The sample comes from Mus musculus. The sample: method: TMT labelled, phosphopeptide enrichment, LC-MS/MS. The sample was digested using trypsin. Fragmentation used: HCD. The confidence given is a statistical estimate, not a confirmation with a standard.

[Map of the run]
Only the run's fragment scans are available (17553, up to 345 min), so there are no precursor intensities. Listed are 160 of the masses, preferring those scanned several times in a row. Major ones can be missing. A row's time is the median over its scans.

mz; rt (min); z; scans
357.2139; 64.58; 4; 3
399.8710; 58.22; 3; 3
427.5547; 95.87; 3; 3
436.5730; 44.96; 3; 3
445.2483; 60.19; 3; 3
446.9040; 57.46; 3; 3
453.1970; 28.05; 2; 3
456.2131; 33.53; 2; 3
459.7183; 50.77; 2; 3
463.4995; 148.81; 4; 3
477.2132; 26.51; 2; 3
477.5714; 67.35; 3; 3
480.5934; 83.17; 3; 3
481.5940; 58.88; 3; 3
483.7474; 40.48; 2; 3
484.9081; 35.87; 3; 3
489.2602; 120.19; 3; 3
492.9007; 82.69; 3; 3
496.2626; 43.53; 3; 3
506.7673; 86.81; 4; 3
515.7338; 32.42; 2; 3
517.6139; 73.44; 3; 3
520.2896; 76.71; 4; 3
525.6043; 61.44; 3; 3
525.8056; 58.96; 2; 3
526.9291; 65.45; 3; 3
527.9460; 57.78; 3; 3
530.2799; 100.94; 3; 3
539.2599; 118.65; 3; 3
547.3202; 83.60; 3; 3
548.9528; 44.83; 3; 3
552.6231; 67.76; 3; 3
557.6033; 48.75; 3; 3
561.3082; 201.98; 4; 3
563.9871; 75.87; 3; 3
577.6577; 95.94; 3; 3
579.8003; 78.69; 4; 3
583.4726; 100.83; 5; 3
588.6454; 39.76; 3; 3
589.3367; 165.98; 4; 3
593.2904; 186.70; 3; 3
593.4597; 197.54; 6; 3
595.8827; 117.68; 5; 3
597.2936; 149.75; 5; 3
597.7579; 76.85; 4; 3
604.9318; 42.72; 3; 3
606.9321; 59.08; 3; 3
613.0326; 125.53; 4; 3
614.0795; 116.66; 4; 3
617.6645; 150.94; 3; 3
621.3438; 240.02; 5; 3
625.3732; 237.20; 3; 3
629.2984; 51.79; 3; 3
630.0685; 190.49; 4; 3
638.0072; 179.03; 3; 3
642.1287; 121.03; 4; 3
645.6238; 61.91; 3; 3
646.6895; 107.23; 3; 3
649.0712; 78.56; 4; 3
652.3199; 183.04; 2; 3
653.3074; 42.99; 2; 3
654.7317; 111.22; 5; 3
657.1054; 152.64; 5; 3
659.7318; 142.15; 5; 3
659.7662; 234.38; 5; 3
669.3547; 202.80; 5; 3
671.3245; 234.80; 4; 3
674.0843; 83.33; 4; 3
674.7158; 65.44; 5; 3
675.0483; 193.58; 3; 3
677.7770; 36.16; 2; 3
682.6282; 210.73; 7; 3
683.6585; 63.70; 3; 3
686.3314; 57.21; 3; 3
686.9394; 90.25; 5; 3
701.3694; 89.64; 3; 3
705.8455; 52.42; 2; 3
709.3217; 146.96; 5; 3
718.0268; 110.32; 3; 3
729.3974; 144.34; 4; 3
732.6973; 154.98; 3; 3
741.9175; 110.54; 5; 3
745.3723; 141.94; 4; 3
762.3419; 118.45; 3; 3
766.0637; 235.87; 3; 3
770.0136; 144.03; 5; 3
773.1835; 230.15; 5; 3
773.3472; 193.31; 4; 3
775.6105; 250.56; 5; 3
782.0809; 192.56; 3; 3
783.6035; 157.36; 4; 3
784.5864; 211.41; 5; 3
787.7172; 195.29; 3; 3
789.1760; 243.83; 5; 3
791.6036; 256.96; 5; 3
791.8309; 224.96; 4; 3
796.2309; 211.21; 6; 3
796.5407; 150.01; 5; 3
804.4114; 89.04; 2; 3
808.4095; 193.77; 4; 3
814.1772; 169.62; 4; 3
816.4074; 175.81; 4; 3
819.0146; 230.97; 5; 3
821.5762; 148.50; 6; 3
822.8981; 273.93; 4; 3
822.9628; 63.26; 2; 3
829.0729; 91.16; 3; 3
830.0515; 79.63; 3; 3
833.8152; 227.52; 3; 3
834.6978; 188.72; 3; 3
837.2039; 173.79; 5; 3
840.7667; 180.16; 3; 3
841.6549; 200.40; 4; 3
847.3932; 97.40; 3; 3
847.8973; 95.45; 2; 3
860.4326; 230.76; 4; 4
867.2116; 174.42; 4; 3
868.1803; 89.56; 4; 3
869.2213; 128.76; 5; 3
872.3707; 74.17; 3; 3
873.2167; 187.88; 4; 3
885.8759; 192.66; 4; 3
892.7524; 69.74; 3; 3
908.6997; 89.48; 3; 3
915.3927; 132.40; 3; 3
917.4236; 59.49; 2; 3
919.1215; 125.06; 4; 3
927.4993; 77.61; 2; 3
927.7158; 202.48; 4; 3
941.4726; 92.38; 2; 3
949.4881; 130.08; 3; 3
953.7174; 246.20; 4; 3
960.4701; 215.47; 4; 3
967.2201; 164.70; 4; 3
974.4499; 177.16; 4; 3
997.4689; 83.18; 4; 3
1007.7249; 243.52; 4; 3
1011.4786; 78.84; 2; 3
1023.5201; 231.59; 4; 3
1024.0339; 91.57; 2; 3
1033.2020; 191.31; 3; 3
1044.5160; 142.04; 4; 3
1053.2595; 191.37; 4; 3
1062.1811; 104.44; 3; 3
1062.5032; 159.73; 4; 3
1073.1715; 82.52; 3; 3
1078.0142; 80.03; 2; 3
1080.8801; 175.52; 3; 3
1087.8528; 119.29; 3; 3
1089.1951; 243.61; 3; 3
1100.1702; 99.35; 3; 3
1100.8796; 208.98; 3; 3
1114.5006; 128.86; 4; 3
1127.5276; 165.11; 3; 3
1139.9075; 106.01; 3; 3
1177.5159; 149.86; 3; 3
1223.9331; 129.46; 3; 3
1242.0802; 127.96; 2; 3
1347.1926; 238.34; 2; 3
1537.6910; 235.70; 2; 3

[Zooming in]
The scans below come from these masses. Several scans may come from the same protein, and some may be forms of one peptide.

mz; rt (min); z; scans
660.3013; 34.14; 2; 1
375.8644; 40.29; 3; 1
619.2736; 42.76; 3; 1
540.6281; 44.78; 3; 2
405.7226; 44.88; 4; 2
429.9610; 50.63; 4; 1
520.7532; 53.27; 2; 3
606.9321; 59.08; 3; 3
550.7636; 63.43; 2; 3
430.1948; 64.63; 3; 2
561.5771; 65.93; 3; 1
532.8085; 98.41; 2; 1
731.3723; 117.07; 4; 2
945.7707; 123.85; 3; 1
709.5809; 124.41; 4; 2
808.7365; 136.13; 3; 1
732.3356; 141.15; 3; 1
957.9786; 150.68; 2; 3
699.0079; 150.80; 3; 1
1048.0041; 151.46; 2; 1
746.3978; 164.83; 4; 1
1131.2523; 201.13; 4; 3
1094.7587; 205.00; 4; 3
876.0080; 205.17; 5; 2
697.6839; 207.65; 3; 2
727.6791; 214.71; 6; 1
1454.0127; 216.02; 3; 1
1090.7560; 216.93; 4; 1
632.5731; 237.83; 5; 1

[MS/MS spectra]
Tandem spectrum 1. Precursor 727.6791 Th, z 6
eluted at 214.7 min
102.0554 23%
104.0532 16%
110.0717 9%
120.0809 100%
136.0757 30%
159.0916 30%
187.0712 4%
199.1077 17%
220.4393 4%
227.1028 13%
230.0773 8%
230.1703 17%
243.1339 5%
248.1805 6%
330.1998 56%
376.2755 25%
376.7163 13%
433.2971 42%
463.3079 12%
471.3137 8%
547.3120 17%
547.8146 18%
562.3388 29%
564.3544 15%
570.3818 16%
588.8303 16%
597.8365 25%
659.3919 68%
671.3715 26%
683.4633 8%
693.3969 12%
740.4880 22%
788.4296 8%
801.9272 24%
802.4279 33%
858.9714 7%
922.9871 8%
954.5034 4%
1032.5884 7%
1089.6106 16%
Suggested sequence: (tmt)-RPPGDVLETFNFLENADDS(ph)DEEENDMIEGIPEGK(tmt) at M+1
Chance of being right: 75%
Next best: (tmt)-RPPGDVLETFNFLENADDS(ph)DEEEN(deam)DMIEGIPEGK(tmt) (prob. 5%); (tmt)-RPPGDVLETFNFLEN(deam)ADDS(ph)DEEENDMIEGIPEGK(tmt) (prob. 5%)
From: Striatin-3 (Strn3, Q9ERG2)
Peaks accounted for, assuming the first:
- 376.2755: y1
- 433.2971: y2
- 562.3388: y3
- 659.3919: y4
- 330.1998: y4(2+)
- 376.7163: b5(2+)
- 547.3120: b8(2+)
- 597.8365: b9(2+)
- 671.3715: b10(2+)
- 801.9272: b12(2+)
- 922.9871: b14(2+)
- 588.8303: b9-18(2+)
- 187.0712: internal AD
- 199.1077: internal PE-28
- 227.1028: internal PE
- 230.0773: internal ND
- 243.1339: internal LE
- 102.0554: immonium E
- 104.0532: immonium M
- 120.0809: immonium F
- 230.1703: tag ion
- 547.8146: b8(2+) 13C
- 802.4279: b12(2+) 13C

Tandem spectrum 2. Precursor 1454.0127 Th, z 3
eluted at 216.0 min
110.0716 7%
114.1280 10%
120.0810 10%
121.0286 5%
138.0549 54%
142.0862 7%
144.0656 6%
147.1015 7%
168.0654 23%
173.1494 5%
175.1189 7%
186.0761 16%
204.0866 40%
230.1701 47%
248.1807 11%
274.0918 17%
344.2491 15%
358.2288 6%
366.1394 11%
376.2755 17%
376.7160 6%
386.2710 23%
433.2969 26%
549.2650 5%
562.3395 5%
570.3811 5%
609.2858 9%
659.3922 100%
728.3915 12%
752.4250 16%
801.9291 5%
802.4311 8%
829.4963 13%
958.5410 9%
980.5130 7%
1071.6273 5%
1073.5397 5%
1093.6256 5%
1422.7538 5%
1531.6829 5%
Suggested sequence: (tmt)-RPPGDVLETFNFLENADDS(ph)DEEENDMIEGIPEGK(tmt)
Chance of being right: 90%
From: Striatin-3 (Strn3, Q9ERG2)
Peaks accounted for:
- 376.2755: y1
- 433.2969: y2
- 562.3395: y3
- 659.3922: y4
- 829.4963: y6
- 958.5410: y7
- 1071.6273: y8
- 386.2710: b1
- 752.4250: b5
- 376.7160: b5(2+)
- 1093.6256: b8
- 728.3915: b11(2+)
- 801.9291: b12(2+)
- 120.0810: immonium F
- 230.1701: tag ion
- 802.4311: b12(2+) 13C

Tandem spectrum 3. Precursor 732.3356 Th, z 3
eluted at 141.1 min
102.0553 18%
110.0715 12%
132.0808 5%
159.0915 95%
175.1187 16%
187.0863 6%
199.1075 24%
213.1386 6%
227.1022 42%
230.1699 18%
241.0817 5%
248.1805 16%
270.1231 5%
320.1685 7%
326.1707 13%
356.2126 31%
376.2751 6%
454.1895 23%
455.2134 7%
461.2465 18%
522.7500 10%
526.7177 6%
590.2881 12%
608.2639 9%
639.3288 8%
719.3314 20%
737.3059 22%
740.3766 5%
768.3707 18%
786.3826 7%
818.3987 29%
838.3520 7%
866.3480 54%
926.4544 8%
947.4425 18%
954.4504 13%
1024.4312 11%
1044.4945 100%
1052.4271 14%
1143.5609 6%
Suggested sequence: (tmt)-GS(ph)PGEEWVPEVEEASQR
Chance of being right: 99%
From: Formin-2 (Fmn2, Q9JL04)
Peaks accounted for:
- 175.1187: y1
- 461.2465: y4
- 590.2881: y5
- 719.3314: y6
- 818.3987: y7
- 947.4425: y8
- 1044.4945: y9
- 522.7500: y9(2+)
- 1143.5609: y10
- 454.1895: b2
- 608.2639: b4
- 737.3059: b5
- 866.3480: b6
- 1052.4271: b7
- 356.2126: b2-98
- 639.3288: b5-98
- 768.3707: b6-98
- 954.4504: b7-98
- 838.3520: a6
- 1024.4312: a7
- 199.1075: internal PE-28
- 227.1022: internal PE
- 326.1707: internal VPE
- 455.2134: internal PEVE
- 102.0553: immonium E
- 159.0915: immonium W
- 230.1699: tag ion

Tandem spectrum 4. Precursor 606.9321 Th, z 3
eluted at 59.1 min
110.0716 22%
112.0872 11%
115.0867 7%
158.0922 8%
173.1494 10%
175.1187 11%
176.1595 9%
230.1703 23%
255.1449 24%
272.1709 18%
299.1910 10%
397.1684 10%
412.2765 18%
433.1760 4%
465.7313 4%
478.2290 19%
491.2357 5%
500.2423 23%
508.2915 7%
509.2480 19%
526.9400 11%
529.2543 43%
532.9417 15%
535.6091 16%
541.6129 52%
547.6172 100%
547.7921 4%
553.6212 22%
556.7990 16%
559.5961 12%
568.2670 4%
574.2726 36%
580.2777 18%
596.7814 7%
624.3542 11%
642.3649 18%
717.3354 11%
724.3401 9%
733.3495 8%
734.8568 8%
Suggested sequence: (tmt)-S(ph)LPDS(ph)GRTSPC(cam)PR
Chance of being right: 95%
From: Disks large-associated protein 3 (Dlgap3, Q6PFD5)
Peaks accounted for:
- 175.1187: y1
- 272.1709: y2
- 529.2543: y4
- 717.3354: y6
- 465.7313: y8(2+)
- 397.1684: b1
- 158.0922: y1-17
- 255.1449: y2-17
- 500.2423: y9-98(2+)
- 412.2765: b2-98
- 624.3542: b4-98
- 596.7814: b9-98(2+)
- 574.2726: parent-98(3+)
- 112.0872: immonium R-17
- 230.1703: tag ion

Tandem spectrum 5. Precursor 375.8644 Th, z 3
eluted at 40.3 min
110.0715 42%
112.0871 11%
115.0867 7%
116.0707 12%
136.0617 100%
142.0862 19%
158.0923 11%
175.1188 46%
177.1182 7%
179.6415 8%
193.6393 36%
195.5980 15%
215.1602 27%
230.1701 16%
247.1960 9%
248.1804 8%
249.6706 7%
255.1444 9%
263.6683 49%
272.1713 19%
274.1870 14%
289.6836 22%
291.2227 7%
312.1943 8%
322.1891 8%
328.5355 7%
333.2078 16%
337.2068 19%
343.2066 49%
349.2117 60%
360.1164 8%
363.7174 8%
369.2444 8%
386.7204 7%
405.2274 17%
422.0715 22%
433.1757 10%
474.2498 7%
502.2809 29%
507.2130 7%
Suggested sequence: (tmt)-RAS(ph)PMVR
Chance of being right: 99%
From: [F-actin]-monooxygenase MICAL3 (Mical3, Q8CJ19)
Peaks accounted for:
- 175.1188: y1
- 274.1870: y2
- 405.2274: y3
- 502.2809: y4
- 193.6393: b1(2+)
- 158.0923: y1-17
- 263.6683: b3-98(2+)
- 312.1943: b4-98(2+)
- 343.2066: parent-98(3+)
- 112.0871: immonium R-17
- 230.1701: tag ion

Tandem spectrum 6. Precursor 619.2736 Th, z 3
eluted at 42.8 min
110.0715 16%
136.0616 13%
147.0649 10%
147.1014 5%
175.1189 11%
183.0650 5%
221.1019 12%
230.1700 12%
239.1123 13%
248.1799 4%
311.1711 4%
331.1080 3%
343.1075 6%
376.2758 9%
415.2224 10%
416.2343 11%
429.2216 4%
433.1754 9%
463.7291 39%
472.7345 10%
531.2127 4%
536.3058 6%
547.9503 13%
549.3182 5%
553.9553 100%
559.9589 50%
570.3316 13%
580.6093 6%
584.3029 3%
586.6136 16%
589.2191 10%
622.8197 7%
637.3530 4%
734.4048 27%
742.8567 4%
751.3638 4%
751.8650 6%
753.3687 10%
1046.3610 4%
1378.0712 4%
Suggested sequence: (tmt)-ADSRS(ph)ES(ph)PTC(cam)K(tmt)
Chance of being right: 55%
Next best: (tmt)-ADS(ph)RSES(ph)PTC(cam)K(tmt) (prob. 40%)
From: FXYD domain-containing ion transport regulator 7 (Fxyd7, P59648)
Peaks accounted for, assuming the first:
- 376.2758: y1
- 536.3058: y2
- 637.3530: y3
- 734.4048: y4
- 416.2343: b2
- 429.2216: b6-98(2+)
- 586.6136: parent-98(3+)
- 230.1700: tag ion

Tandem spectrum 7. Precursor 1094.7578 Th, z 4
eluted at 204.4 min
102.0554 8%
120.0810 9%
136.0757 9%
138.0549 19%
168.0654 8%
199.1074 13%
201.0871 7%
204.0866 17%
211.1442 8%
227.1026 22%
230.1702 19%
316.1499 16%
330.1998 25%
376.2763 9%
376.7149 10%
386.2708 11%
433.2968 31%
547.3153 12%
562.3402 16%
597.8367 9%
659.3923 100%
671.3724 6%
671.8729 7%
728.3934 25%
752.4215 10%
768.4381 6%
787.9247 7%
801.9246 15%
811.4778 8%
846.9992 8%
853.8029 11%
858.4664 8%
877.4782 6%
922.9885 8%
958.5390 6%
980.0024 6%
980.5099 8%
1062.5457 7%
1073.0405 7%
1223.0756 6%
Compared with scan 2, this peptide measures about 15.99 Da heavier. Recurring here: scan 2's b5(2+), b11(2+), b12(2+), y1, y2, y3, y4 and y7.
Suggested sequence: (tmt)-RPPGDVLETFNFLENADDS(ph)DEEENDM(ox)IEGIPEGK(tmt)
Chance of being right: 90%
From: Striatin-3 (Strn3, Q9ERG2)
Peaks accounted for:
- 376.2763: y1
- 433.2968: y2
- 562.3402: y3
- 659.3923: y4
- 330.1998: y4(2+)
- 958.5390: y7
- 386.2708: b1
- 752.4215: b5
- 376.7149: b5(2+)
- 547.3153: b8(2+)
- 597.8367: b9(2+)
- 671.3724: b10(2+)
- 728.3934: b11(2+)
- 801.9246: b12(2+)
- 858.4664: b13(2+)
- 922.9885: b14(2+)
- 980.0024: b15(2+)
- 1073.0405: b17(2+)
- 811.4778: y6-18
- 199.1074: internal PE-28
- 211.1442: internal IP
- 227.1026: internal PE
- 102.0554: immonium E
- 120.0810: immonium F
- 230.1702: tag ion
- 671.8729: b10(2+) 13C
- 980.5099: b15(2+) 13C

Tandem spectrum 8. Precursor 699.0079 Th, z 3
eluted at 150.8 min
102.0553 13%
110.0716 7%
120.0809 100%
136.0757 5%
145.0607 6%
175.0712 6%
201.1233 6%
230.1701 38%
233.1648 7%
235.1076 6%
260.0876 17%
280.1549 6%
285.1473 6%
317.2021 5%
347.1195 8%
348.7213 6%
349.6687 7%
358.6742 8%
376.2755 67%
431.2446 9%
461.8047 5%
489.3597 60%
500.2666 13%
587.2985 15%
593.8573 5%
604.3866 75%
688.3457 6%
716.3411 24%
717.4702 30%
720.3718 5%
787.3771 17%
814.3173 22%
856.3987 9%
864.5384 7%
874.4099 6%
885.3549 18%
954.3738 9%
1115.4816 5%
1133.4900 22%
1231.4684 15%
Suggested sequence: (tmt)-SNS(ph)SEASSGDFLDLK(tmt)
Chance of being right: 85%
Next best: (tmt)-SNSS(ph)EASSGDFLDLK(tmt) (prob. 10%)
From: Jupiter microtubule associated homolog 1 (Jpt1, P97825)
Peaks accounted for, assuming the first:
- 376.2755: y1
- 489.3597: y2
- 604.3866: y3
- 717.4702: y4
- 864.5384: y5
- 317.2021: b1
- 431.2446: b2
- 814.3173: b5
- 885.3549: b6
- 1231.4684: b10
- 500.2666: b3-98
- 587.2985: b4-98
- 716.3411: b5-98
- 787.3771: b6-98
- 874.4099: b7-98
- 954.3738: b7-18
- 1133.4900: b10-98
- 145.0607: internal SG
- 175.0712: internal SS
- 260.0876: internal SGD
- 347.1195: internal SSGD
- 102.0553: immonium E
- 120.0809: immonium F
- 230.1701: tag ion

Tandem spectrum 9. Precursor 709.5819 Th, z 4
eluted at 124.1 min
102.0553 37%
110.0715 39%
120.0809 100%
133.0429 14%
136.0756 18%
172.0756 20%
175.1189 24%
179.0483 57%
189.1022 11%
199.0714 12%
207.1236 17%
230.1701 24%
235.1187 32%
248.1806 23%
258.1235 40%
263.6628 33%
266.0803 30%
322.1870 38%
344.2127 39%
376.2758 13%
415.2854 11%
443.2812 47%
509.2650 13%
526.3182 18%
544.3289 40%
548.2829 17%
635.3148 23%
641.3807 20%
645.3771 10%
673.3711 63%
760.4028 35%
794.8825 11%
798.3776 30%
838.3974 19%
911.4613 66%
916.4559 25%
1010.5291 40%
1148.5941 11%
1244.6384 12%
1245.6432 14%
Suggested sequence: (tmt)-NVTESSS(ph)FSGGDNPHVLYSPEFR
Chance of being right: 40%
Next best: (tmt)-NVTESSSFS(ph)GGDNPHVLYSPEFR (prob. 35%); (tmt)-NVTESS(ph)SFSGGDNPHVLYSPEFR (prob. 20%)
From: Myelin-associated glycoprotein (Mag, P20917)
Peaks accounted for, assuming the first:
- 175.1189: y1
- 322.1870: y2
- 548.2829: y4
- 635.3148: y5
- 798.3776: y6
- 911.4613: y7
- 1010.5291: y8
- 1244.6384: y10
- 344.2127: b1
- 443.2812: b2
- 544.3289: b3
- 673.3711: b4
- 760.4028: b5
- 526.3182: b3-18
- 916.4559: b7-98
- 415.2854: a2
- 645.3771: a4
- 207.1236: internal PH-28
- 235.1187: internal PH
- 102.0553: immonium E
- 110.0715: immonium H
- 120.0809: immonium F
- 136.0756: immonium Y
- 230.1701: tag ion
- 1245.6432: y10 13C

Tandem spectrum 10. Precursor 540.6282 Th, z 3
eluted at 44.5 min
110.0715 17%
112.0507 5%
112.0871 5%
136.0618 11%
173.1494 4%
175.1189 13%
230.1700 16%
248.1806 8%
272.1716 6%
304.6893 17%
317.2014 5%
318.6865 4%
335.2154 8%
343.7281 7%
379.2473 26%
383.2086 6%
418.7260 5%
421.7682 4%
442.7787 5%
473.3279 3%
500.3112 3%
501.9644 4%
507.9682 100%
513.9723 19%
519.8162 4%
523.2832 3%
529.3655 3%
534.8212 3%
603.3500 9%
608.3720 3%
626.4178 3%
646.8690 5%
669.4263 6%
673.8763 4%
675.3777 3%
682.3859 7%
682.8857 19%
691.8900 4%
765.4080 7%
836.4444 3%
Suggested sequence: (tmt)-SHS(ph)LEAPGK(tmt)R
Chance of being right: 99%
From: Disks large-associated protein 3 (Dlgap3, Q6PFD5)
Peaks accounted for:
- 175.1189: y1
- 343.7281: y4(2+)
- 379.2473: y5(2+)
- 500.3112: y7(2+)
- 317.2014: b1
- 669.4263: y4-17
- 335.2154: y4-17(2+)
- 534.8212: y8-98(2+)
- 603.3500: y9-98(2+)
- 523.2832: b3-98
- 318.6865: b4-98(2+)
- 765.4080: b5-98
- 383.2086: b5-98(2+)
- 836.4444: b6-98
- 418.7260: b6-98(2+)
- 507.9682: parent-98(3+)
- 110.0715: immonium H
- 112.0871: immonium R-17
- 230.1700: tag ion

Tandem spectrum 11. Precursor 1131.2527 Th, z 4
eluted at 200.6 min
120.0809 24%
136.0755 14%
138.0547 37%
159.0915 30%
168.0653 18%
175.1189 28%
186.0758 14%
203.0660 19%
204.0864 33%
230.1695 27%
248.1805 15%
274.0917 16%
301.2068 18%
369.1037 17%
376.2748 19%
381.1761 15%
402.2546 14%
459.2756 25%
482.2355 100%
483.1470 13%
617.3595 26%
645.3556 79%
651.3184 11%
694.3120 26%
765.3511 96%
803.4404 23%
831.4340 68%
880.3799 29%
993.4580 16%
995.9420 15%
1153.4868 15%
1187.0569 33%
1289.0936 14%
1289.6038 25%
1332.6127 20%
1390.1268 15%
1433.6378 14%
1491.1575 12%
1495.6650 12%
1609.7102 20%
Suggested sequence: (tmt)-ATGWWSS(ph)DDNLDSDSGFLGGRPPGEPGGPFC(cam)LDAPDGSYR
Chance of being right: 40%
Next best: (tmt)-ATGWWS(ph)SDDNLDSDSGFLGGRPPGEPGGPFC(cam)LDAPDGSYR (prob. 15%); (tmt)-ATGWWSSDDNLDS(ph)DSGFLGGRPPGEPGGPFC(cam)LDAPDGSYR (prob. 15%); (tmt)-ATGWWSSDDNLDSDS(ph)GFLGGRPPGEPGGPFC(cam)LDAPDGSYR (prob. 15%)
From: Disks large-associated protein 3 (Dlgap3, Q6PFD5)
Peaks accounted for, assuming the first:
- 175.1189: y1
- 482.2355: y4
- 694.3120: y6
- 765.3511: y7
- 880.3799: y8
- 993.4580: y9
- 1153.4868: y10
- 301.2068: b1
- 402.2546: b2
- 459.2756: b3
- 645.3556: b4
- 831.4340: b5
- 617.3595: a4
- 803.4404: a5
- 203.0660: internal DS
- 381.1761: internal PPGE
- 120.0809: immonium F
- 136.0755: immonium Y
- 159.0915: immonium W
- 230.1695: tag ion

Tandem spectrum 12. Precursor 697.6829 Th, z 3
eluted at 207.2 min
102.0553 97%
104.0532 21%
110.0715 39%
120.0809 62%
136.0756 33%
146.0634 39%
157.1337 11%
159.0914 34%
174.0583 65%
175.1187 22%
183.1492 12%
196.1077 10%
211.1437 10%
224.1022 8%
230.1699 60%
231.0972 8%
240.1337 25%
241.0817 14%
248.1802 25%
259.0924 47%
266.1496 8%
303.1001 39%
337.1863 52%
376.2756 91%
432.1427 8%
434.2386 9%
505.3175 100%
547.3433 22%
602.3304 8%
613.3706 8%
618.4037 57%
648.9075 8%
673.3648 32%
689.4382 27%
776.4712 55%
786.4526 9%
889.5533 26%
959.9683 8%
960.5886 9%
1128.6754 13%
Suggested sequence: (ac)-MEEPLGS(ph)PPAALSALEK(tmt)
Chance of being right: 99%
From: RILP-like protein 1 (Rilpl1, Q9JJC6)
Peaks accounted for:
- 376.2756: y1
- 505.3175: y2
- 618.4037: y3
- 689.4382: y4
- 776.4712: y5
- 889.5533: y6
- 960.5886: y7
- 1128.6754: y9
- 613.3706: y10(2+)
- 174.0583: b1
- 303.1001: b2
- 432.1427: b3
- 146.0634: a1
- 183.1492: internal PL-28
- 211.1437: internal PL
- 231.0972: internal EE-28
- 240.1337: internal PAA
- 241.0817: internal EE-18
- 259.0924: internal EE
- 266.1496: internal PPA
- 337.1863: internal PPAA
- 102.0553: immonium E
- 104.0532: immonium M
- 230.1699: tag ion

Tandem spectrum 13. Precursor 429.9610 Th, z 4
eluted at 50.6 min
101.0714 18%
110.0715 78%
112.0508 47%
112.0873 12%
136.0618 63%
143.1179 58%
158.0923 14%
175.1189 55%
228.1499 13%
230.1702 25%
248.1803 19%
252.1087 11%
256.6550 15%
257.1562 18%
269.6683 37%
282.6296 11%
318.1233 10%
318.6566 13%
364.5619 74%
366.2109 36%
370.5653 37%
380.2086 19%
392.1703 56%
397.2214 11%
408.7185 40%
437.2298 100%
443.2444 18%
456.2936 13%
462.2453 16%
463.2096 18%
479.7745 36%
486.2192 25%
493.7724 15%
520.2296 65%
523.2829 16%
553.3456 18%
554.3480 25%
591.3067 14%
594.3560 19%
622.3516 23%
Suggested sequence: (tmt)-S(ph)HSVHGGLLGAGC(cam)R
Chance of being right: 80%
Next best: (tmt)-SHS(ph)VHGGLLGAGC(cam)R (prob. 20%)
From: Leucine-rich repeat and fibronectin type-III domain-containing protein 4 (Lrfn4, Q80XU8)
Peaks accounted for, assuming the first:
- 175.1189: y1
- 392.1703: y3
- 463.2096: y4
- 520.2296: y5
- 486.2192: b7(2+)
- 158.0923: y1-17
- 318.1233: y2-17
- 252.1087: y5-17(2+)
- 523.2829: b3-98
- 622.3516: b4-98
- 380.2086: b5-98(2+)
- 408.7185: b6-98(2+)
- 437.2298: b7-98(2+)
- 493.7724: b8-98(2+)
- 110.0715: immonium H
- 112.0873: immonium R-17
- 230.1702: tag ion

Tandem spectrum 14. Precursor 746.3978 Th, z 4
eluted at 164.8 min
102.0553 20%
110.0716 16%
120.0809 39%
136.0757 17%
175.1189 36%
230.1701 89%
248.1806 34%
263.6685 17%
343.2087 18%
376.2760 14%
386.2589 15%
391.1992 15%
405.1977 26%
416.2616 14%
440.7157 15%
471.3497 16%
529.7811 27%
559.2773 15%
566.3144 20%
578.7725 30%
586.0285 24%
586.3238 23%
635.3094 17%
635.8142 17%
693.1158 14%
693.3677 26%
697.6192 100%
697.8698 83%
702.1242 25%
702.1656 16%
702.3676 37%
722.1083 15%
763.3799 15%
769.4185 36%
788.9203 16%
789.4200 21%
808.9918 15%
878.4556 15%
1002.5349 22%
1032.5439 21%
Suggested sequence: (tmt)-RAS(ph)GQAFELILK(tmt)PPS(ph)PISEAPR
Chance of being right: 90%
From: Stathmin-2 (Stmn2, P55821)
Peaks accounted for:
- 175.1189: y1
- 343.2087: y3
- 559.2773: y5
- 769.4185: y7
- 405.1977: b5(2+)
- 440.7157: b6(2+)
- 578.7725: b8(2+)
- 635.3094: b9(2+)
- 1032.5439: y10-98
- 263.6685: b3-98(2+)
- 529.7811: b8-98(2+)
- 586.3238: b9-98(2+)
- 102.0553: immonium E
- 120.0809: immonium F
- 230.1701: tag ion
- 635.8142: b9(2+) 13C

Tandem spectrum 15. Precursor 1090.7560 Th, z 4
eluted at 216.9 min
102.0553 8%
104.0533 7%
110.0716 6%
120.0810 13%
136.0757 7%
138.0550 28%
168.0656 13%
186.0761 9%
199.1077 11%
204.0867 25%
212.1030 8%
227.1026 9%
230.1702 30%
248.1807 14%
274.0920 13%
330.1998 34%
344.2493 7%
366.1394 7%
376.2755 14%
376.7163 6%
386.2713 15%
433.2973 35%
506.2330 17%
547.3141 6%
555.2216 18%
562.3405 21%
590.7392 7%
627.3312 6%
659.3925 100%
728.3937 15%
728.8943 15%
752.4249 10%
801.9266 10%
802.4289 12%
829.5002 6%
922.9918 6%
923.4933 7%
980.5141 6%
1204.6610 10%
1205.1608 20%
The same neutral mass as scan 2, in a different charge state. The peaks in common include that scan's b5(2+), b11(2+), b12(2+), y1, y2, y3, y4 and y6.
Suggested sequence: (tmt)-RPPGDVLETFNFLENADDS(ph)DEEENDMIEGIPEGK(tmt)
Chance of being right: 90%
From: Striatin-3 (Strn3, Q9ERG2)
Peaks accounted for:
- 376.2755: y1
- 433.2973: y2
- 562.3405: y3
- 659.3925: y4
- 330.1998: y4(2+)
- 829.5002: y6
- 386.2713: b1
- 752.4249: b5
- 376.7163: b5(2+)
- 547.3141: b8(2+)
- 728.3937: b11(2+)
- 801.9266: b12(2+)
- 922.9918: b14(2+)
- 199.1077: internal PE-28
- 227.1026: internal PE
- 102.0553: immonium E
- 104.0533: immonium M
- 120.0810: immonium F
- 230.1702: tag ion
- 728.8943: b11(2+) 13C
- 802.4289: b12(2+) 13C
- 923.4933: b14(2+) 13C

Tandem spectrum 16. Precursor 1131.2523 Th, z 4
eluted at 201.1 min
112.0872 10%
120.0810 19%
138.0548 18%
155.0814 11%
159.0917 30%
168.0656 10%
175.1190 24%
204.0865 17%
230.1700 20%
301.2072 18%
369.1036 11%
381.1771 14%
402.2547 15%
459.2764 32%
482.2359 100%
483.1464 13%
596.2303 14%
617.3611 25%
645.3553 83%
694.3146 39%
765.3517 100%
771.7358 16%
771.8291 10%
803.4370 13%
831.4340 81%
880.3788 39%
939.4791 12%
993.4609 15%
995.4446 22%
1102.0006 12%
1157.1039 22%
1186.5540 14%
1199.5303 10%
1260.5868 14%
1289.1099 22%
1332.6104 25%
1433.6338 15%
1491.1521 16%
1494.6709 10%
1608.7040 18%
Suggested sequence: (tmt)-ATGWWSS(ph)DDNLDSDSGFLGGRPPGEPGGPFC(cam)LDAPDGSYR
Chance of being right: 50%
Next best: (tmt)-ATGWWS(ph)SDDNLDSDSGFLGGRPPGEPGGPFC(cam)LDAPDGSYR (prob. 25%); (tmt)-ATGWWSSDDNLDS(ph)DSGFLGGRPPGEPGGPFC(cam)LDAPDGSYR (prob. 10%); (tmt)-ATGWWSSDDNLDSDS(ph)GFLGGRPPGEPGGPFC(cam)LDAPDGSYR (prob. 10%)
From: Disks large-associated protein 3 (Dlgap3, Q6PFD5)
Peaks accounted for, assuming the first:
- 175.1190: y1
- 482.2359: y4
- 694.3146: y6
- 765.3517: y7
- 880.3788: y8
- 993.4609: y9
- 1608.7040: y15
- 1186.5540: y23(2+)
- 301.2072: b1
- 402.2547: b2
- 459.2764: b3
- 645.3553: b4
- 831.4340: b5
- 617.3611: a4
- 803.4370: a5
- 155.0814: internal PG
- 381.1771: internal PPGE
- 112.0872: immonium R-17
- 120.0810: immonium F
- 159.0917: immonium W
- 230.1700: tag ion

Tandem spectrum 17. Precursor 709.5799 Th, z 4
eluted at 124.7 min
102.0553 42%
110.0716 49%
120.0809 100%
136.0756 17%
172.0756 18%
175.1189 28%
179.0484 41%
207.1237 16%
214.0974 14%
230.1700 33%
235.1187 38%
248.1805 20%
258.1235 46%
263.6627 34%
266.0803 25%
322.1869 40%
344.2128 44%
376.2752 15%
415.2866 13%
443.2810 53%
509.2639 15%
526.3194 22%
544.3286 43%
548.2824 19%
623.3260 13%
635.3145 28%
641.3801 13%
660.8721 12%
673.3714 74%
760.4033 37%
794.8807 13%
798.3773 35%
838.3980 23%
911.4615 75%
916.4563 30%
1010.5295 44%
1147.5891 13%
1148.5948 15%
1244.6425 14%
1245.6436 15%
Suggested sequence: (tmt)-NVTESSS(ph)FSGGDNPHVLYSPEFR
Chance of being right: 40%
Next best: (tmt)-NVTESSSFS(ph)GGDNPHVLYSPEFR (prob. 30%); (tmt)-NVTESS(ph)SFSGGDNPHVLYSPEFR (prob. 25%)
From: Myelin-associated glycoprotein (Mag, P20917)
Peaks accounted for, assuming the first:
- 175.1189: y1
- 322.1869: y2
- 548.2824: y4
- 635.3145: y5
- 798.3773: y6
- 911.4615: y7
- 1010.5295: y8
- 1147.5891: y9
- 1244.6425: y10
- 344.2128: b1
- 443.2810: b2
- 544.3286: b3
- 673.3714: b4
- 760.4033: b5
- 526.3194: b3-18
- 916.4563: b7-98
- 415.2866: a2
- 207.1237: internal PH-28
- 235.1187: internal PH
- 102.0553: immonium E
- 110.0716: immonium H
- 120.0809: immonium F
- 136.0756: immonium Y
- 230.1700: tag ion
- 1148.5948: y9 13C
- 1245.6436: y10 13C

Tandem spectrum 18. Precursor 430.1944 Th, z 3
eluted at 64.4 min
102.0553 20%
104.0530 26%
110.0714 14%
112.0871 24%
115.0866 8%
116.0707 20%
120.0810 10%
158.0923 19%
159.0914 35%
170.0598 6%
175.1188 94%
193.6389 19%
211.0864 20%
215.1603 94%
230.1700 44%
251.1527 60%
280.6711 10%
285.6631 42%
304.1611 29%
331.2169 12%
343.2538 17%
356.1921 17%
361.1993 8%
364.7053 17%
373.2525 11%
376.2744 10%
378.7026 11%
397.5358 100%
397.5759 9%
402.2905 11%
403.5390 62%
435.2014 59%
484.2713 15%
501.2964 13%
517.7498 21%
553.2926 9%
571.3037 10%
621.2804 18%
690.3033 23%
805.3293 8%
Suggested sequence: (tmt)-RDS(ph)WMER
Chance of being right: 99%
From: Disks large-associated protein 3 (Dlgap3, Q6PFD5)
Peaks accounted for:
- 175.1188: y1
- 304.1611: y2
- 435.2014: y3
- 621.2804: y4
- 193.6389: b1(2+)
- 501.2964: b2
- 251.1527: b2(2+)
- 158.0923: y1-17
- 690.3033: y5-98
- 805.3293: y6-98
- 484.2713: b2-17
- 285.6631: b3-98(2+)
- 378.7026: b4-98(2+)
- 397.5358: parent-98(3+)
- 102.0553: immonium E
- 104.0530: immonium M
- 112.0871: immonium R-17
- 159.0914: immonium W
- 230.1700: tag ion

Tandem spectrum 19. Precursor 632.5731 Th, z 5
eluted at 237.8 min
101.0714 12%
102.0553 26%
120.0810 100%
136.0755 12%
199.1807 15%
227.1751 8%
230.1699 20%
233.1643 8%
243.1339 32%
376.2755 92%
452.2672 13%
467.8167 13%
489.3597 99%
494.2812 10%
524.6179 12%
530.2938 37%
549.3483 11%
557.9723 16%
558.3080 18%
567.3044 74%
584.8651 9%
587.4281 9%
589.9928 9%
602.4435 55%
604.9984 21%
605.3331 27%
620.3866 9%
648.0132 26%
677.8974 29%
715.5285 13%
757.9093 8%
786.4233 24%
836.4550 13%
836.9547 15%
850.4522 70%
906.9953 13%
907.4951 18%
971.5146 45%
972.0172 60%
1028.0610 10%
Suggested sequence: (tmt)-K(tmt)PLHYAADC(cam)GQLEILEFLLLK(tmt)
Chance of being right: 99%
From: Myotrophin (Mtpn, P62774)
Peaks accounted for:
- 376.2755: y1
- 489.3597: y2
- 602.4435: y3
- 715.5285: y4
- 587.4281: b1
- 467.8167: b4(2+)
- 549.3483: b5(2+)
- 584.8651: b6(2+)
- 620.3866: b7(2+)
- 677.8974: b8(2+)
- 452.2672: b8(3+)
- 757.9093: b9(2+)
- 786.4233: b10(2+)
- 524.6179: b10(3+)
- 850.4522: b11(2+)
- 567.3044: b11(3+)
- 906.9953: b12(2+)
- 604.9984: b12(3+)
- 971.5146: b13(2+)
- 648.0132: b13(3+)
- 1028.0610: b14(2+)
- 199.1807: internal IL-28
- 227.1751: internal IL
- 243.1339: internal LE
- 101.0714: immonium Q
- 102.0553: immonium E
- 120.0810: immonium F
- 136.0755: immonium Y
- 230.1699: tag ion
- 605.3331: b12(3+) 13C
- 907.4951: b12(2+) 13C
- 972.0172: b13(2+) 13C

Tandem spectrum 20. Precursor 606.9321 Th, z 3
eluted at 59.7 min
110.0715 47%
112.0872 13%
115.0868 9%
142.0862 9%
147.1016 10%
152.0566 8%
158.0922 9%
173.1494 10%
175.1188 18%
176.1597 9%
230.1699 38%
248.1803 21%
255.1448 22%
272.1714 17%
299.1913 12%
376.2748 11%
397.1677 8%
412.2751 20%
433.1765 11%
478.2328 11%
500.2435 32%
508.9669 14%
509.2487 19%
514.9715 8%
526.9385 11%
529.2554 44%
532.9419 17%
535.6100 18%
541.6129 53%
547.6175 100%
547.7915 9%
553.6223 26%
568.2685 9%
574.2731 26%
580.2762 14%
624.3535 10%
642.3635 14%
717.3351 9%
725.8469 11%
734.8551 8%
Same precursor as scan 4. Recurring here: that scan's b1, y1, y2, y4 and y6.
Suggested sequence: (tmt)-S(ph)LPDS(ph)GRTSPC(cam)PR
Chance of being right: 80%
Next best: (tmt)-S(ph)LPDSGRTS(ph)PC(cam)PR (prob. 15%)
From: Disks large-associated protein 3 (Dlgap3, Q6PFD5)
Peaks accounted for, assuming the first:
- 175.1188: y1
- 272.1714: y2
- 529.2554: y4
- 717.3351: y6
- 397.1677: b1
- 158.0922: y1-17
- 255.1448: y2-17
- 500.2435: y9-98(2+)
- 412.2751: b2-98
- 624.3535: b4-98
- 574.2731: parent-98(3+)
- 112.0872: immonium R-17
- 230.1699: tag ion

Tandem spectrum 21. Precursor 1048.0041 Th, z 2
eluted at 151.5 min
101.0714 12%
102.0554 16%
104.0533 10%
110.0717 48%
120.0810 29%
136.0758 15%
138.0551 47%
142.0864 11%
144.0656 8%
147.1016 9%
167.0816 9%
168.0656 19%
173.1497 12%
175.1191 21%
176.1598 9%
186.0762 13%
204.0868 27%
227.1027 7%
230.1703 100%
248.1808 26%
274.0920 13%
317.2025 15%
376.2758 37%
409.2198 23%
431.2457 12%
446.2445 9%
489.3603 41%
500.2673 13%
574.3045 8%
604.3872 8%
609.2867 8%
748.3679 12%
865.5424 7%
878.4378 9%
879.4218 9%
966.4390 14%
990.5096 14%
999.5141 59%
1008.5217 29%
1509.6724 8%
Same neutral mass as scan 8, at another charge. Recurring here: that scan's b1, b2, y1, y2 and y3.
Suggested sequence: (tmt)-SNS(ph)SEASSGDFLDLK(tmt)
Chance of being right: 70%
Next best: (tmt)-SNSS(ph)EASSGDFLDLK(tmt) (prob. 15%); anything else (prob. 15%)
From: Jupiter microtubule associated homolog 1 (Jpt1, P97825)
Peaks accounted for, assuming the first:
- 376.2758: y1
- 489.3603: y2
- 604.3872: y3
- 317.2025: b1
- 431.2457: b2
- 500.2673: b3-98
- 102.0554: immonium E
- 120.0810: immonium F
- 230.1703: tag ion

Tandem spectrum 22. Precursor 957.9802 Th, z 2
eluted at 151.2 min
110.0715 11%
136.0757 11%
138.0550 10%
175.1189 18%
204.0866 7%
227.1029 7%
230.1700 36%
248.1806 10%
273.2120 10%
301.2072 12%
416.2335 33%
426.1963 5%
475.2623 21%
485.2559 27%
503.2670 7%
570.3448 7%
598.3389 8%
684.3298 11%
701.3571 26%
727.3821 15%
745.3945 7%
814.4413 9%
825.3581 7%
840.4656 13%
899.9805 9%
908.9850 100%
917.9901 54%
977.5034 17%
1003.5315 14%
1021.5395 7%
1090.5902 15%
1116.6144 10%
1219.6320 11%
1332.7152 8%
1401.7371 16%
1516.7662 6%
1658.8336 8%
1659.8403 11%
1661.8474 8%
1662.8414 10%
Suggested sequence: (tmt)-ADS(ph)IEIYIPEAQTR
Chance of being right: 99%
From: Disks large-associated protein 3 (Dlgap3, Q6PFD5) (or a close relative)
Peaks accounted for:
- 175.1189: y1
- 475.2623: y4
- 701.3571: y6
- 814.4413: y7
- 977.5034: y8
- 1090.5902: y9
- 1219.6320: y10
- 1332.7152: y11
- 301.2072: b1
- 416.2335: b2
- 825.3581: b5
- 684.3298: y6-17
- 1401.7371: y12-98
- 1516.7662: y13-98
- 485.2559: b3-98
- 598.3389: b4-98
- 727.3821: b5-98
- 840.4656: b6-98
- 1003.5315: b7-98
- 1116.6144: b8-98
- 273.2120: a1
- 908.9850: parent-98(2+)
- 227.1029: internal PE
- 426.1963: internal PEAQ
- 136.0757: immonium Y
- 230.1700: tag ion

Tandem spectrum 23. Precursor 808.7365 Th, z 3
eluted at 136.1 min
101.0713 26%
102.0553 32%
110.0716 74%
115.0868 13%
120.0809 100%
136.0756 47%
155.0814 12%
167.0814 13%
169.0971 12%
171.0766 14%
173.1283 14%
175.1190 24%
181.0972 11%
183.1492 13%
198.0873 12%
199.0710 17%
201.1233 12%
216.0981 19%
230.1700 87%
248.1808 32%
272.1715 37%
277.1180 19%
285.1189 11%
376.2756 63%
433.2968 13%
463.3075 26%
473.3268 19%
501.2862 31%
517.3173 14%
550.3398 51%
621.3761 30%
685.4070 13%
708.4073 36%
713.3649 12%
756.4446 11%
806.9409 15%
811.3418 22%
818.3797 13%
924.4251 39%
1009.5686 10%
Suggested sequence: (tmt)-TTS(ph)PDLFESQSLTSASSK(tmt)
Chance of being right: 80%
Next best: (tmt)-TT(ph)SPDLFESQSLTSASSK(tmt) (prob. 15%)
From: Epsin-2 (Epn2, Q8CHU3)
Peaks accounted for, assuming the first:
- 376.2756: y1
- 463.3075: y2
- 550.3398: y3
- 621.3761: y4
- 708.4073: y5
- 1009.5686: y8
- 811.3418: b5
- 924.4251: b6
- 501.2862: b3-98
- 713.3649: b5-98
- 101.0713: immonium Q
- 102.0553: immonium E
- 120.0809: immonium F
- 230.1700: tag ion

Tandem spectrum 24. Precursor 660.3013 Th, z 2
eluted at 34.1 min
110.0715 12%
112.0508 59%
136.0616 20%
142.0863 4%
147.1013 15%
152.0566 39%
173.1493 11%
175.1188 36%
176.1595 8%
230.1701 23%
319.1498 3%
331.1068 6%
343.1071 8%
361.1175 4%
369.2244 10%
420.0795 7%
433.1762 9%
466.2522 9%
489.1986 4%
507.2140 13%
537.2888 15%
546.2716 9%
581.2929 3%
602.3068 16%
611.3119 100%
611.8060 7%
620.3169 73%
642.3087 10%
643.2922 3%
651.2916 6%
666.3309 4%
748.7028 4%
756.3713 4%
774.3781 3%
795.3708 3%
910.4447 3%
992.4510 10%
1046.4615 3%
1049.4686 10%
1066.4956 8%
Suggested sequence: (tmt)-S(ph)QEEAPGHR
Chance of being right: 99%
From: Neurosecretory protein VGF (Vgf, Q0VGU4)
Peaks accounted for:
- 175.1188: y1
- 466.2522: y4
- 537.2888: y5
- 666.3309: y6
- 795.3708: y7
- 507.2140: b2-18
- 756.3713: b5-98
- 910.4447: b7-98
- 611.3119: parent-98(2+)
- 651.2916: parent-18(2+)
- 110.0715: immonium H
- 230.1701: tag ion

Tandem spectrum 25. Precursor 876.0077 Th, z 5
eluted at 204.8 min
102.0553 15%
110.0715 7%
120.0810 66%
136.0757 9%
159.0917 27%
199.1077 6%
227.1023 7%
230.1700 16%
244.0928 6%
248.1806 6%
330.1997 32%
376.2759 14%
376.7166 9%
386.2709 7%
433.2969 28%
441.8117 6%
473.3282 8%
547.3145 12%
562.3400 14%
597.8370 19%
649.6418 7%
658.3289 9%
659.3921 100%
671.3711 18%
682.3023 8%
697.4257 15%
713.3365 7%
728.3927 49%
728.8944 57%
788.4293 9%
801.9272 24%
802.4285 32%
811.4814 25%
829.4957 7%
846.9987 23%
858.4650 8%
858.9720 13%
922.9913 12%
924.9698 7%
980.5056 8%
The same neutral mass as scan 7, in a different charge state and at about the same time. Shared peaks include scan 7's b12(2+), b13(2+), b14(2+), y1, y2, y3, y4 and y4(2+).
Suggested sequence: (tmt)-RPPGDVLETFNFLENADDS(ph)DEEENDM(ox)IEGIPEGK(tmt)
Chance of being right: 90%
From: Striatin-3 (Strn3, Q9ERG2)
Peaks accounted for:
- 376.2759: y1
- 433.2969: y2
- 562.3400: y3
- 659.3921: y4
- 330.1997: y4(2+)
- 829.4957: y6
- 386.2709: b1
- 376.7166: b5(2+)
- 547.3145: b8(2+)
- 597.8370: b9(2+)
- 671.3711: b10(2+)
- 728.3927: b11(2+)
- 801.9272: b12(2+)
- 858.4650: b13(2+)
- 922.9913: b14(2+)
- 811.4814: y6-18
- 199.1077: internal PE-28
- 227.1023: internal PE
- 244.0928: internal EN
- 102.0553: immonium E
- 120.0810: immonium F
- 230.1700: tag ion
- 728.8944: b11(2+) 13C
- 802.4285: b12(2+) 13C
- 858.9720: b13(2+) 13C

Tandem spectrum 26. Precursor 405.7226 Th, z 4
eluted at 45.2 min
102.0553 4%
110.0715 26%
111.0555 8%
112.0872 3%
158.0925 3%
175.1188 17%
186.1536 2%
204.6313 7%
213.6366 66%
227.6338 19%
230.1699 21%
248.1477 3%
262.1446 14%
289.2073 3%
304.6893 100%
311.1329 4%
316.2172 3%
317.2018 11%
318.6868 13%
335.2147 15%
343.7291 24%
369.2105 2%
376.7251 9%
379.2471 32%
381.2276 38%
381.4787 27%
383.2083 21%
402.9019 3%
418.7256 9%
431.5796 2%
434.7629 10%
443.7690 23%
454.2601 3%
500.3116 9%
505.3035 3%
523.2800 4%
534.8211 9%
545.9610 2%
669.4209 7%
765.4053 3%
The same neutral mass as scan 10, in a different charge state. Recurring here: that scan's b1, y1, y4(2+), y5(2+) and y7(2+).
Suggested sequence: (tmt)-SHS(ph)LEAPGK(tmt)R
Chance of being right: 99%
From: Disks large-associated protein 3 (Dlgap3, Q6PFD5)
Peaks accounted for:
- 175.1188: y1
- 343.7291: y4(2+)
- 379.2471: y5(2+)
- 443.7690: y6(2+)
- 500.3116: y7(2+)
- 317.2018: b1
- 454.2601: b2
- 227.6338: b2(2+)
- 311.1329: b3(2+)
- 158.0925: y1-17
- 669.4209: y4-17
- 335.2147: y4-17(2+)
- 434.7629: y6-18(2+)
- 534.8211: y8-98(2+)
- 523.2800: b3-98
- 262.1446: b3-98(2+)
- 318.6868: b4-98(2+)
- 765.4053: b5-98
- 383.2083: b5-98(2+)
- 418.7256: b6-98(2+)
- 289.2073: a1
- 381.2276: parent-98(4+)
- 102.0553: immonium E
- 110.0715: immonium H
- 112.0872: immonium R-17
- 230.1699: tag ion
- 381.4787: parent-98(4+) 13C

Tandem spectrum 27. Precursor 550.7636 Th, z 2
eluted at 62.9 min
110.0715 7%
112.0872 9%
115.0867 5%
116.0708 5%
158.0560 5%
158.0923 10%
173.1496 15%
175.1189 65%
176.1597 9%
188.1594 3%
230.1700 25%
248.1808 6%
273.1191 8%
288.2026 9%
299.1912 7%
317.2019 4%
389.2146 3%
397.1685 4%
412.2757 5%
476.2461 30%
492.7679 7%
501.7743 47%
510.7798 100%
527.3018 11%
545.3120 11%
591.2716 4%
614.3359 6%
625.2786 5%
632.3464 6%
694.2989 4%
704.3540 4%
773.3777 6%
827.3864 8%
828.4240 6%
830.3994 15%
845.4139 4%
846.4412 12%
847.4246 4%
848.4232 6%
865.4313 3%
Suggested sequence: (tmt)-S(ph)LDSVDR
Chance of being right: 99%
From: Disks large-associated protein 3 (Dlgap3, Q6PFD5)
Peaks accounted for:
- 175.1189: y1
- 389.2146: y3
- 476.2461: y4
- 591.2716: y5
- 704.3540: y6
- 397.1685: b1
- 625.2786: b3
- 158.0923: y1-17
- 273.1191: y2-17
- 412.2757: b2-98
- 527.3018: b3-98
- 614.3359: b4-98
- 694.2989: b4-18
- 828.4240: b6-98
- 501.7743: parent-98(2+)
- 112.0872: immonium R-17
- 230.1700: tag ion

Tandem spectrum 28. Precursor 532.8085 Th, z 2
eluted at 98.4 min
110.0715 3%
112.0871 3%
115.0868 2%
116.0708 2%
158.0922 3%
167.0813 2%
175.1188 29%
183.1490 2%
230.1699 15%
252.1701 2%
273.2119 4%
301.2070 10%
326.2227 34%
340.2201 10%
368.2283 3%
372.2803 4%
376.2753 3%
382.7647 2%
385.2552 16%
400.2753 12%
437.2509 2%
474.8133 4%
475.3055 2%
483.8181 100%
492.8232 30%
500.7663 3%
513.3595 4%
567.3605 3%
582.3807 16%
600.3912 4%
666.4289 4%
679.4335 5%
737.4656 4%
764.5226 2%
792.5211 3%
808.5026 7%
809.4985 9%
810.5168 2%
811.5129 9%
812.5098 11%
Suggested sequence: (tmt)-AVLS(ph)PIR
Chance of being right: 99%
From: [F-actin]-monooxygenase MICAL3 (Mical3, Q8CJ19)
Peaks accounted for:
- 175.1188: y1
- 385.2552: y3
- 301.2070: b1
- 400.2753: b2
- 513.3595: b3
- 158.0922: y1-17
- 368.2283: y3-17
- 567.3605: y5-98
- 666.4289: y6-98
- 582.3807: b4-98
- 679.4335: b5-98
- 792.5211: b6-98
- 273.2119: a1
- 372.2803: a2
- 483.8181: parent-98(2+)
- 112.0871: immonium R-17
- 230.1699: tag ion

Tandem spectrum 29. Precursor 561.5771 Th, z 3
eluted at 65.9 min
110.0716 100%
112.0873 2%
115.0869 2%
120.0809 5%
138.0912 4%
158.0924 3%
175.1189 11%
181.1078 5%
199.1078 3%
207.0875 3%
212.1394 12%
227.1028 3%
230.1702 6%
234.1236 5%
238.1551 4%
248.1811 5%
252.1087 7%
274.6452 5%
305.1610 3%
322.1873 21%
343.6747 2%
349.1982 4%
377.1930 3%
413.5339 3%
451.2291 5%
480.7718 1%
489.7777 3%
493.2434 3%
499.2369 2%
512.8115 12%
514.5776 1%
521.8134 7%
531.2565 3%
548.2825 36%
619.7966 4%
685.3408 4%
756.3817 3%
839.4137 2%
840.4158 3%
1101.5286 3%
Suggested sequence: no reliable match

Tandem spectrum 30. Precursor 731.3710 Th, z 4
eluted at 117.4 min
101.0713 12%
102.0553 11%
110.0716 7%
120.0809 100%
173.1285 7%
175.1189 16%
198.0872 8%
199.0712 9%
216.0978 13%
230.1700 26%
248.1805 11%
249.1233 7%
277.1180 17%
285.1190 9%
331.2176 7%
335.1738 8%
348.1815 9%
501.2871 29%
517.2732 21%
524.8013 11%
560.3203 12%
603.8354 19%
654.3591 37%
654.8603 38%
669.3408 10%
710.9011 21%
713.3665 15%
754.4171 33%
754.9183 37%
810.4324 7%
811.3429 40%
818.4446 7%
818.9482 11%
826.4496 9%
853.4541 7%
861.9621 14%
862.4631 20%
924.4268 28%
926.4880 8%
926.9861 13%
Suggested sequence: (tmt)-TTS(ph)PDLFESQSLTSASSK(tmt)PSSAR
Chance of being right: 75%
Next best: (tmt)-TT(ph)SPDLFESQSLTSASSK(tmt)PSSAR (prob. 20%)
From: Epsin-2 (Epn2, Q8CHU3)
Peaks accounted for, assuming the first:
- 175.1189: y1
- 517.2732: y5
- 524.8013: y8(2+)
- 560.3203: y9(2+)
- 603.8354: y10(2+)
- 654.3591: y11(2+)
- 710.9011: y12(2+)
- 754.4171: y13(2+)
- 818.4446: y14(2+)
- 861.9621: y15(2+)
- 926.4880: y16(2+)
- 331.2176: b1
- 811.3429: b5
- 924.4268: b6
- 853.4541: y15-17(2+)
- 501.2871: b3-98
- 713.3665: b5-98
- 826.4496: b6-98
- 198.0872: internal SQ-18
- 216.0978: internal SQ
- 249.1233: internal FE-28
- 277.1180: internal FE
- 101.0713: immonium Q
- 102.0553: immonium E
- 120.0809: immonium F
- 230.1700: tag ion
- 654.8603: y11(2+) 13C
- 754.9183: y13(2+) 13C
- 818.9482: y14(2+) 13C
- 862.4631: y15(2+) 13C
- 926.9861: y16(2+) 13C

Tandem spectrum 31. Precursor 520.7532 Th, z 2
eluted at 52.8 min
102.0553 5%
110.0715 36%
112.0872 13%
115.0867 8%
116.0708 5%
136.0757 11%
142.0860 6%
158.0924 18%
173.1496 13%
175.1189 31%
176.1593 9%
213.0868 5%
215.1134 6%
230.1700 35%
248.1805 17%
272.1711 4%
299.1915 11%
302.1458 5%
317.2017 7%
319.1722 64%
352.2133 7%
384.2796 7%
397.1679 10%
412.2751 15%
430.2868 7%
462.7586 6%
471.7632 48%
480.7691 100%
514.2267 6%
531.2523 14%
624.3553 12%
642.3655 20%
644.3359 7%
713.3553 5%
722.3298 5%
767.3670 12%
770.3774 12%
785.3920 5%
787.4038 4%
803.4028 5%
Suggested sequence: (tmt)-S(ph)LPDSGR
Chance of being right: 98%
From: Disks large-associated protein 3 (Dlgap3, Q6PFD5) (or a close relative)
Peaks accounted for:
- 175.1189: y1
- 319.1722: y3
- 531.2523: y5
- 644.3359: y6
- 397.1679: b1
- 722.3298: b4
- 158.0924: y1-17
- 215.1134: y2-17
- 302.1458: y3-17
- 514.2267: y5-17
- 412.2751: b2-98
- 624.3553: b4-98
- 471.7632: parent-98(2+)
- 112.0872: immonium R-17
- 230.1700: tag ion

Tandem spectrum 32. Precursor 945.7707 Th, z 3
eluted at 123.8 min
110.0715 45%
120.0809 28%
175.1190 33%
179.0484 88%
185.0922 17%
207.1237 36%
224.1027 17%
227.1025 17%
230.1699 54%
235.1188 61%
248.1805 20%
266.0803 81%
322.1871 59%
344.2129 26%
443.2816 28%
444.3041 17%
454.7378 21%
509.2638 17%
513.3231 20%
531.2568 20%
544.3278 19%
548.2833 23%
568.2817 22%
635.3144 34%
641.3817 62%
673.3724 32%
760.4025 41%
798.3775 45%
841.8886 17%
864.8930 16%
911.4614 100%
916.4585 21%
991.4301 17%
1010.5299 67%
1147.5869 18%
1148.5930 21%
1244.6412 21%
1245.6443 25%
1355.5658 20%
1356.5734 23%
Suggested sequence: (tmt)-NVTESSS(ph)FSGGDNPHVLYSPEFR
Chance of being right: 45%
Next best: (tmt)-NVTESS(ph)SFSGGDNPHVLYSPEFR (prob. 35%); (tmt)-NVTESSSFS(ph)GGDNPHVLYSPEFR (prob. 10%)
From: Myelin-associated glycoprotein (Mag, P20917)
Peaks accounted for, assuming the first:
- 175.1190: y1
- 322.1871: y2
- 548.2833: y4
- 635.3144: y5
- 798.3775: y6
- 911.4614: y7
- 1010.5299: y8
- 1147.5869: y9
- 1244.6412: y10
- 344.2129: b1
- 443.2816: b2
- 544.3278: b3
- 673.3724: b4
- 760.4025: b5
- 531.2568: y4-17
- 916.4585: b7-98
- 185.0922: internal SP
- 207.1237: internal PH-28
- 227.1025: internal PE
- 235.1188: internal PH
- 110.0715: immonium H
- 120.0809: immonium F
- 230.1699: tag ion
- 1148.5930: y9 13C
- 1245.6443: y10 13C

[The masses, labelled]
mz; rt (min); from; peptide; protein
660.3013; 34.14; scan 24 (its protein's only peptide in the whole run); (tmt)-S(ph)QEEAPGHR; Vgf (rests on one peptide)
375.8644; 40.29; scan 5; (tmt)-RAS(ph)PMVR; Mical3
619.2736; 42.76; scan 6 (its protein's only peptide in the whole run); (tmt)-ADSRS(ph)ES(ph)PTC(cam)K(tmt) (site uncertain); Fxyd7 (rests on one peptide)
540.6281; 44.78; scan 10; (tmt)-SHS(ph)LEAPGK(tmt)R; Dlgap3
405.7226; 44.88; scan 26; (tmt)-SHS(ph)LEAPGK(tmt)R; Dlgap3
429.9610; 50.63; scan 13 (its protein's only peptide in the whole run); (tmt)-S(ph)HSVHGGLLGAGC(cam)R (site uncertain); Lrfn4 (rests on one peptide)
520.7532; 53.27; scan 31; (tmt)-S(ph)LPDSGR; Dlgap3 (or a close relative)
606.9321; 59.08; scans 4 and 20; (tmt)-S(ph)LPDS(ph)GRTSPC(cam)PR; Dlgap3
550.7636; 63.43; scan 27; (tmt)-S(ph)LDSVDR; Dlgap3
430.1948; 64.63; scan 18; (tmt)-RDS(ph)WMER; Dlgap3
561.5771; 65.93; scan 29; unlabelled; -
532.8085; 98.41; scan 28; (tmt)-AVLS(ph)PIR; Mical3
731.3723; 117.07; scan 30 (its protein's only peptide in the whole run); (tmt)-TTS(ph)PDLFESQSLTSASSK(tmt)PSSAR (site uncertain); Epn2 (rests on one peptide)
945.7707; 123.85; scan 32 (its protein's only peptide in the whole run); (tmt)-NVTESSS(ph)FSGGDNPHVLYSPEFR (site uncertain); Mag (rests on one peptide)
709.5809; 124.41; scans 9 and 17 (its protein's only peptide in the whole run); (tmt)-NVTESSS(ph)FSGGDNPHVLYSPEFR (site uncertain); Mag (rests on one peptide)
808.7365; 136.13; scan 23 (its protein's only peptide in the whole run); (tmt)-TTS(ph)PDLFESQSLTSASSK(tmt) (site uncertain); Epn2 (rests on one peptide)
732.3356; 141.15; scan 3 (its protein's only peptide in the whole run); (tmt)-GS(ph)PGEEWVPEVEEASQR; Fmn2 (rests on one peptide)
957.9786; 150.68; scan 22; (tmt)-ADS(ph)IEIYIPEAQTR; Dlgap3 (or a close relative)
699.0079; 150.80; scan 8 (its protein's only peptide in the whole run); (tmt)-SNS(ph)SEASSGDFLDLK(tmt) (site uncertain); Jpt1 (rests on one peptide)
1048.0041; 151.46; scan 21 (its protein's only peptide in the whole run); (tmt)-SNS(ph)SEASSGDFLDLK(tmt) (site uncertain); Jpt1 (rests on one peptide)
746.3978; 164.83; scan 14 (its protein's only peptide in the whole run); (tmt)-RAS(ph)GQAFELILK(tmt)PPS(ph)PISEAPR; Stmn2 (rests on one peptide)
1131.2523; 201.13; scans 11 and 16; (tmt)-ATGWWSS(ph)DDNLDSDSGFLGGRPPGEPGGPFC(cam)LDAPDGSYR (site uncertain); Dlgap3
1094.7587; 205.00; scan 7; (tmt)-RPPGDVLETFNFLENADDS(ph)DEEENDM(ox)IEGIPEGK(tmt); Strn3
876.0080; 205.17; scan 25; (tmt)-RPPGDVLETFNFLENADDS(ph)DEEENDM(ox)IEGIPEGK(tmt); Strn3
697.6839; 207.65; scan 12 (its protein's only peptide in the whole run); (ac)-MEEPLGS(ph)PPAALSALEK(tmt); Rilpl1 (rests on one peptide)
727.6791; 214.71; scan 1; (tmt)-RPPGDVLETFNFLENADDS(ph)DEEENDMIEGIPEGK(tmt) at M+1 (uncertain); Strn3
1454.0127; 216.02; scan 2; (tmt)-RPPGDVLETFNFLENADDS(ph)DEEENDMIEGIPEGK(tmt); Strn3
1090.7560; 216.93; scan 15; (tmt)-RPPGDVLETFNFLENADDS(ph)DEEENDMIEGIPEGK(tmt); Strn3
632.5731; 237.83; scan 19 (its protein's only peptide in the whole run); (tmt)-K(tmt)PLHYAADC(cam)GQLEILEFLLLK(tmt); Mtpn (rests on one peptide)

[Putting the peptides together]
- Scans 4, 10, 11, 16, 18, 20, 22, 26, 27 and 31: 7 peptides of Disks large-associated protein 3 (Dlgap3, Q6PFD5). These scans cover residues 183-192, 256-295, 769-775, 779-791, 930-936 and 963-976 of its 977 residues. 2 of the peptides could also come from a close relative.
- Scans 5 and 28: 2 peptides of [F-actin]-monooxygenase MICAL3 (Mical3, Q8CJ19). These scans cover residues 1213-1219 and 1767-1773 of its 1993 residues.
- Scans 23 and 30: 2 peptides of Epsin-2 (Epn2, Q8CHU3). These scans cover residues 441-463 of its 595 residues.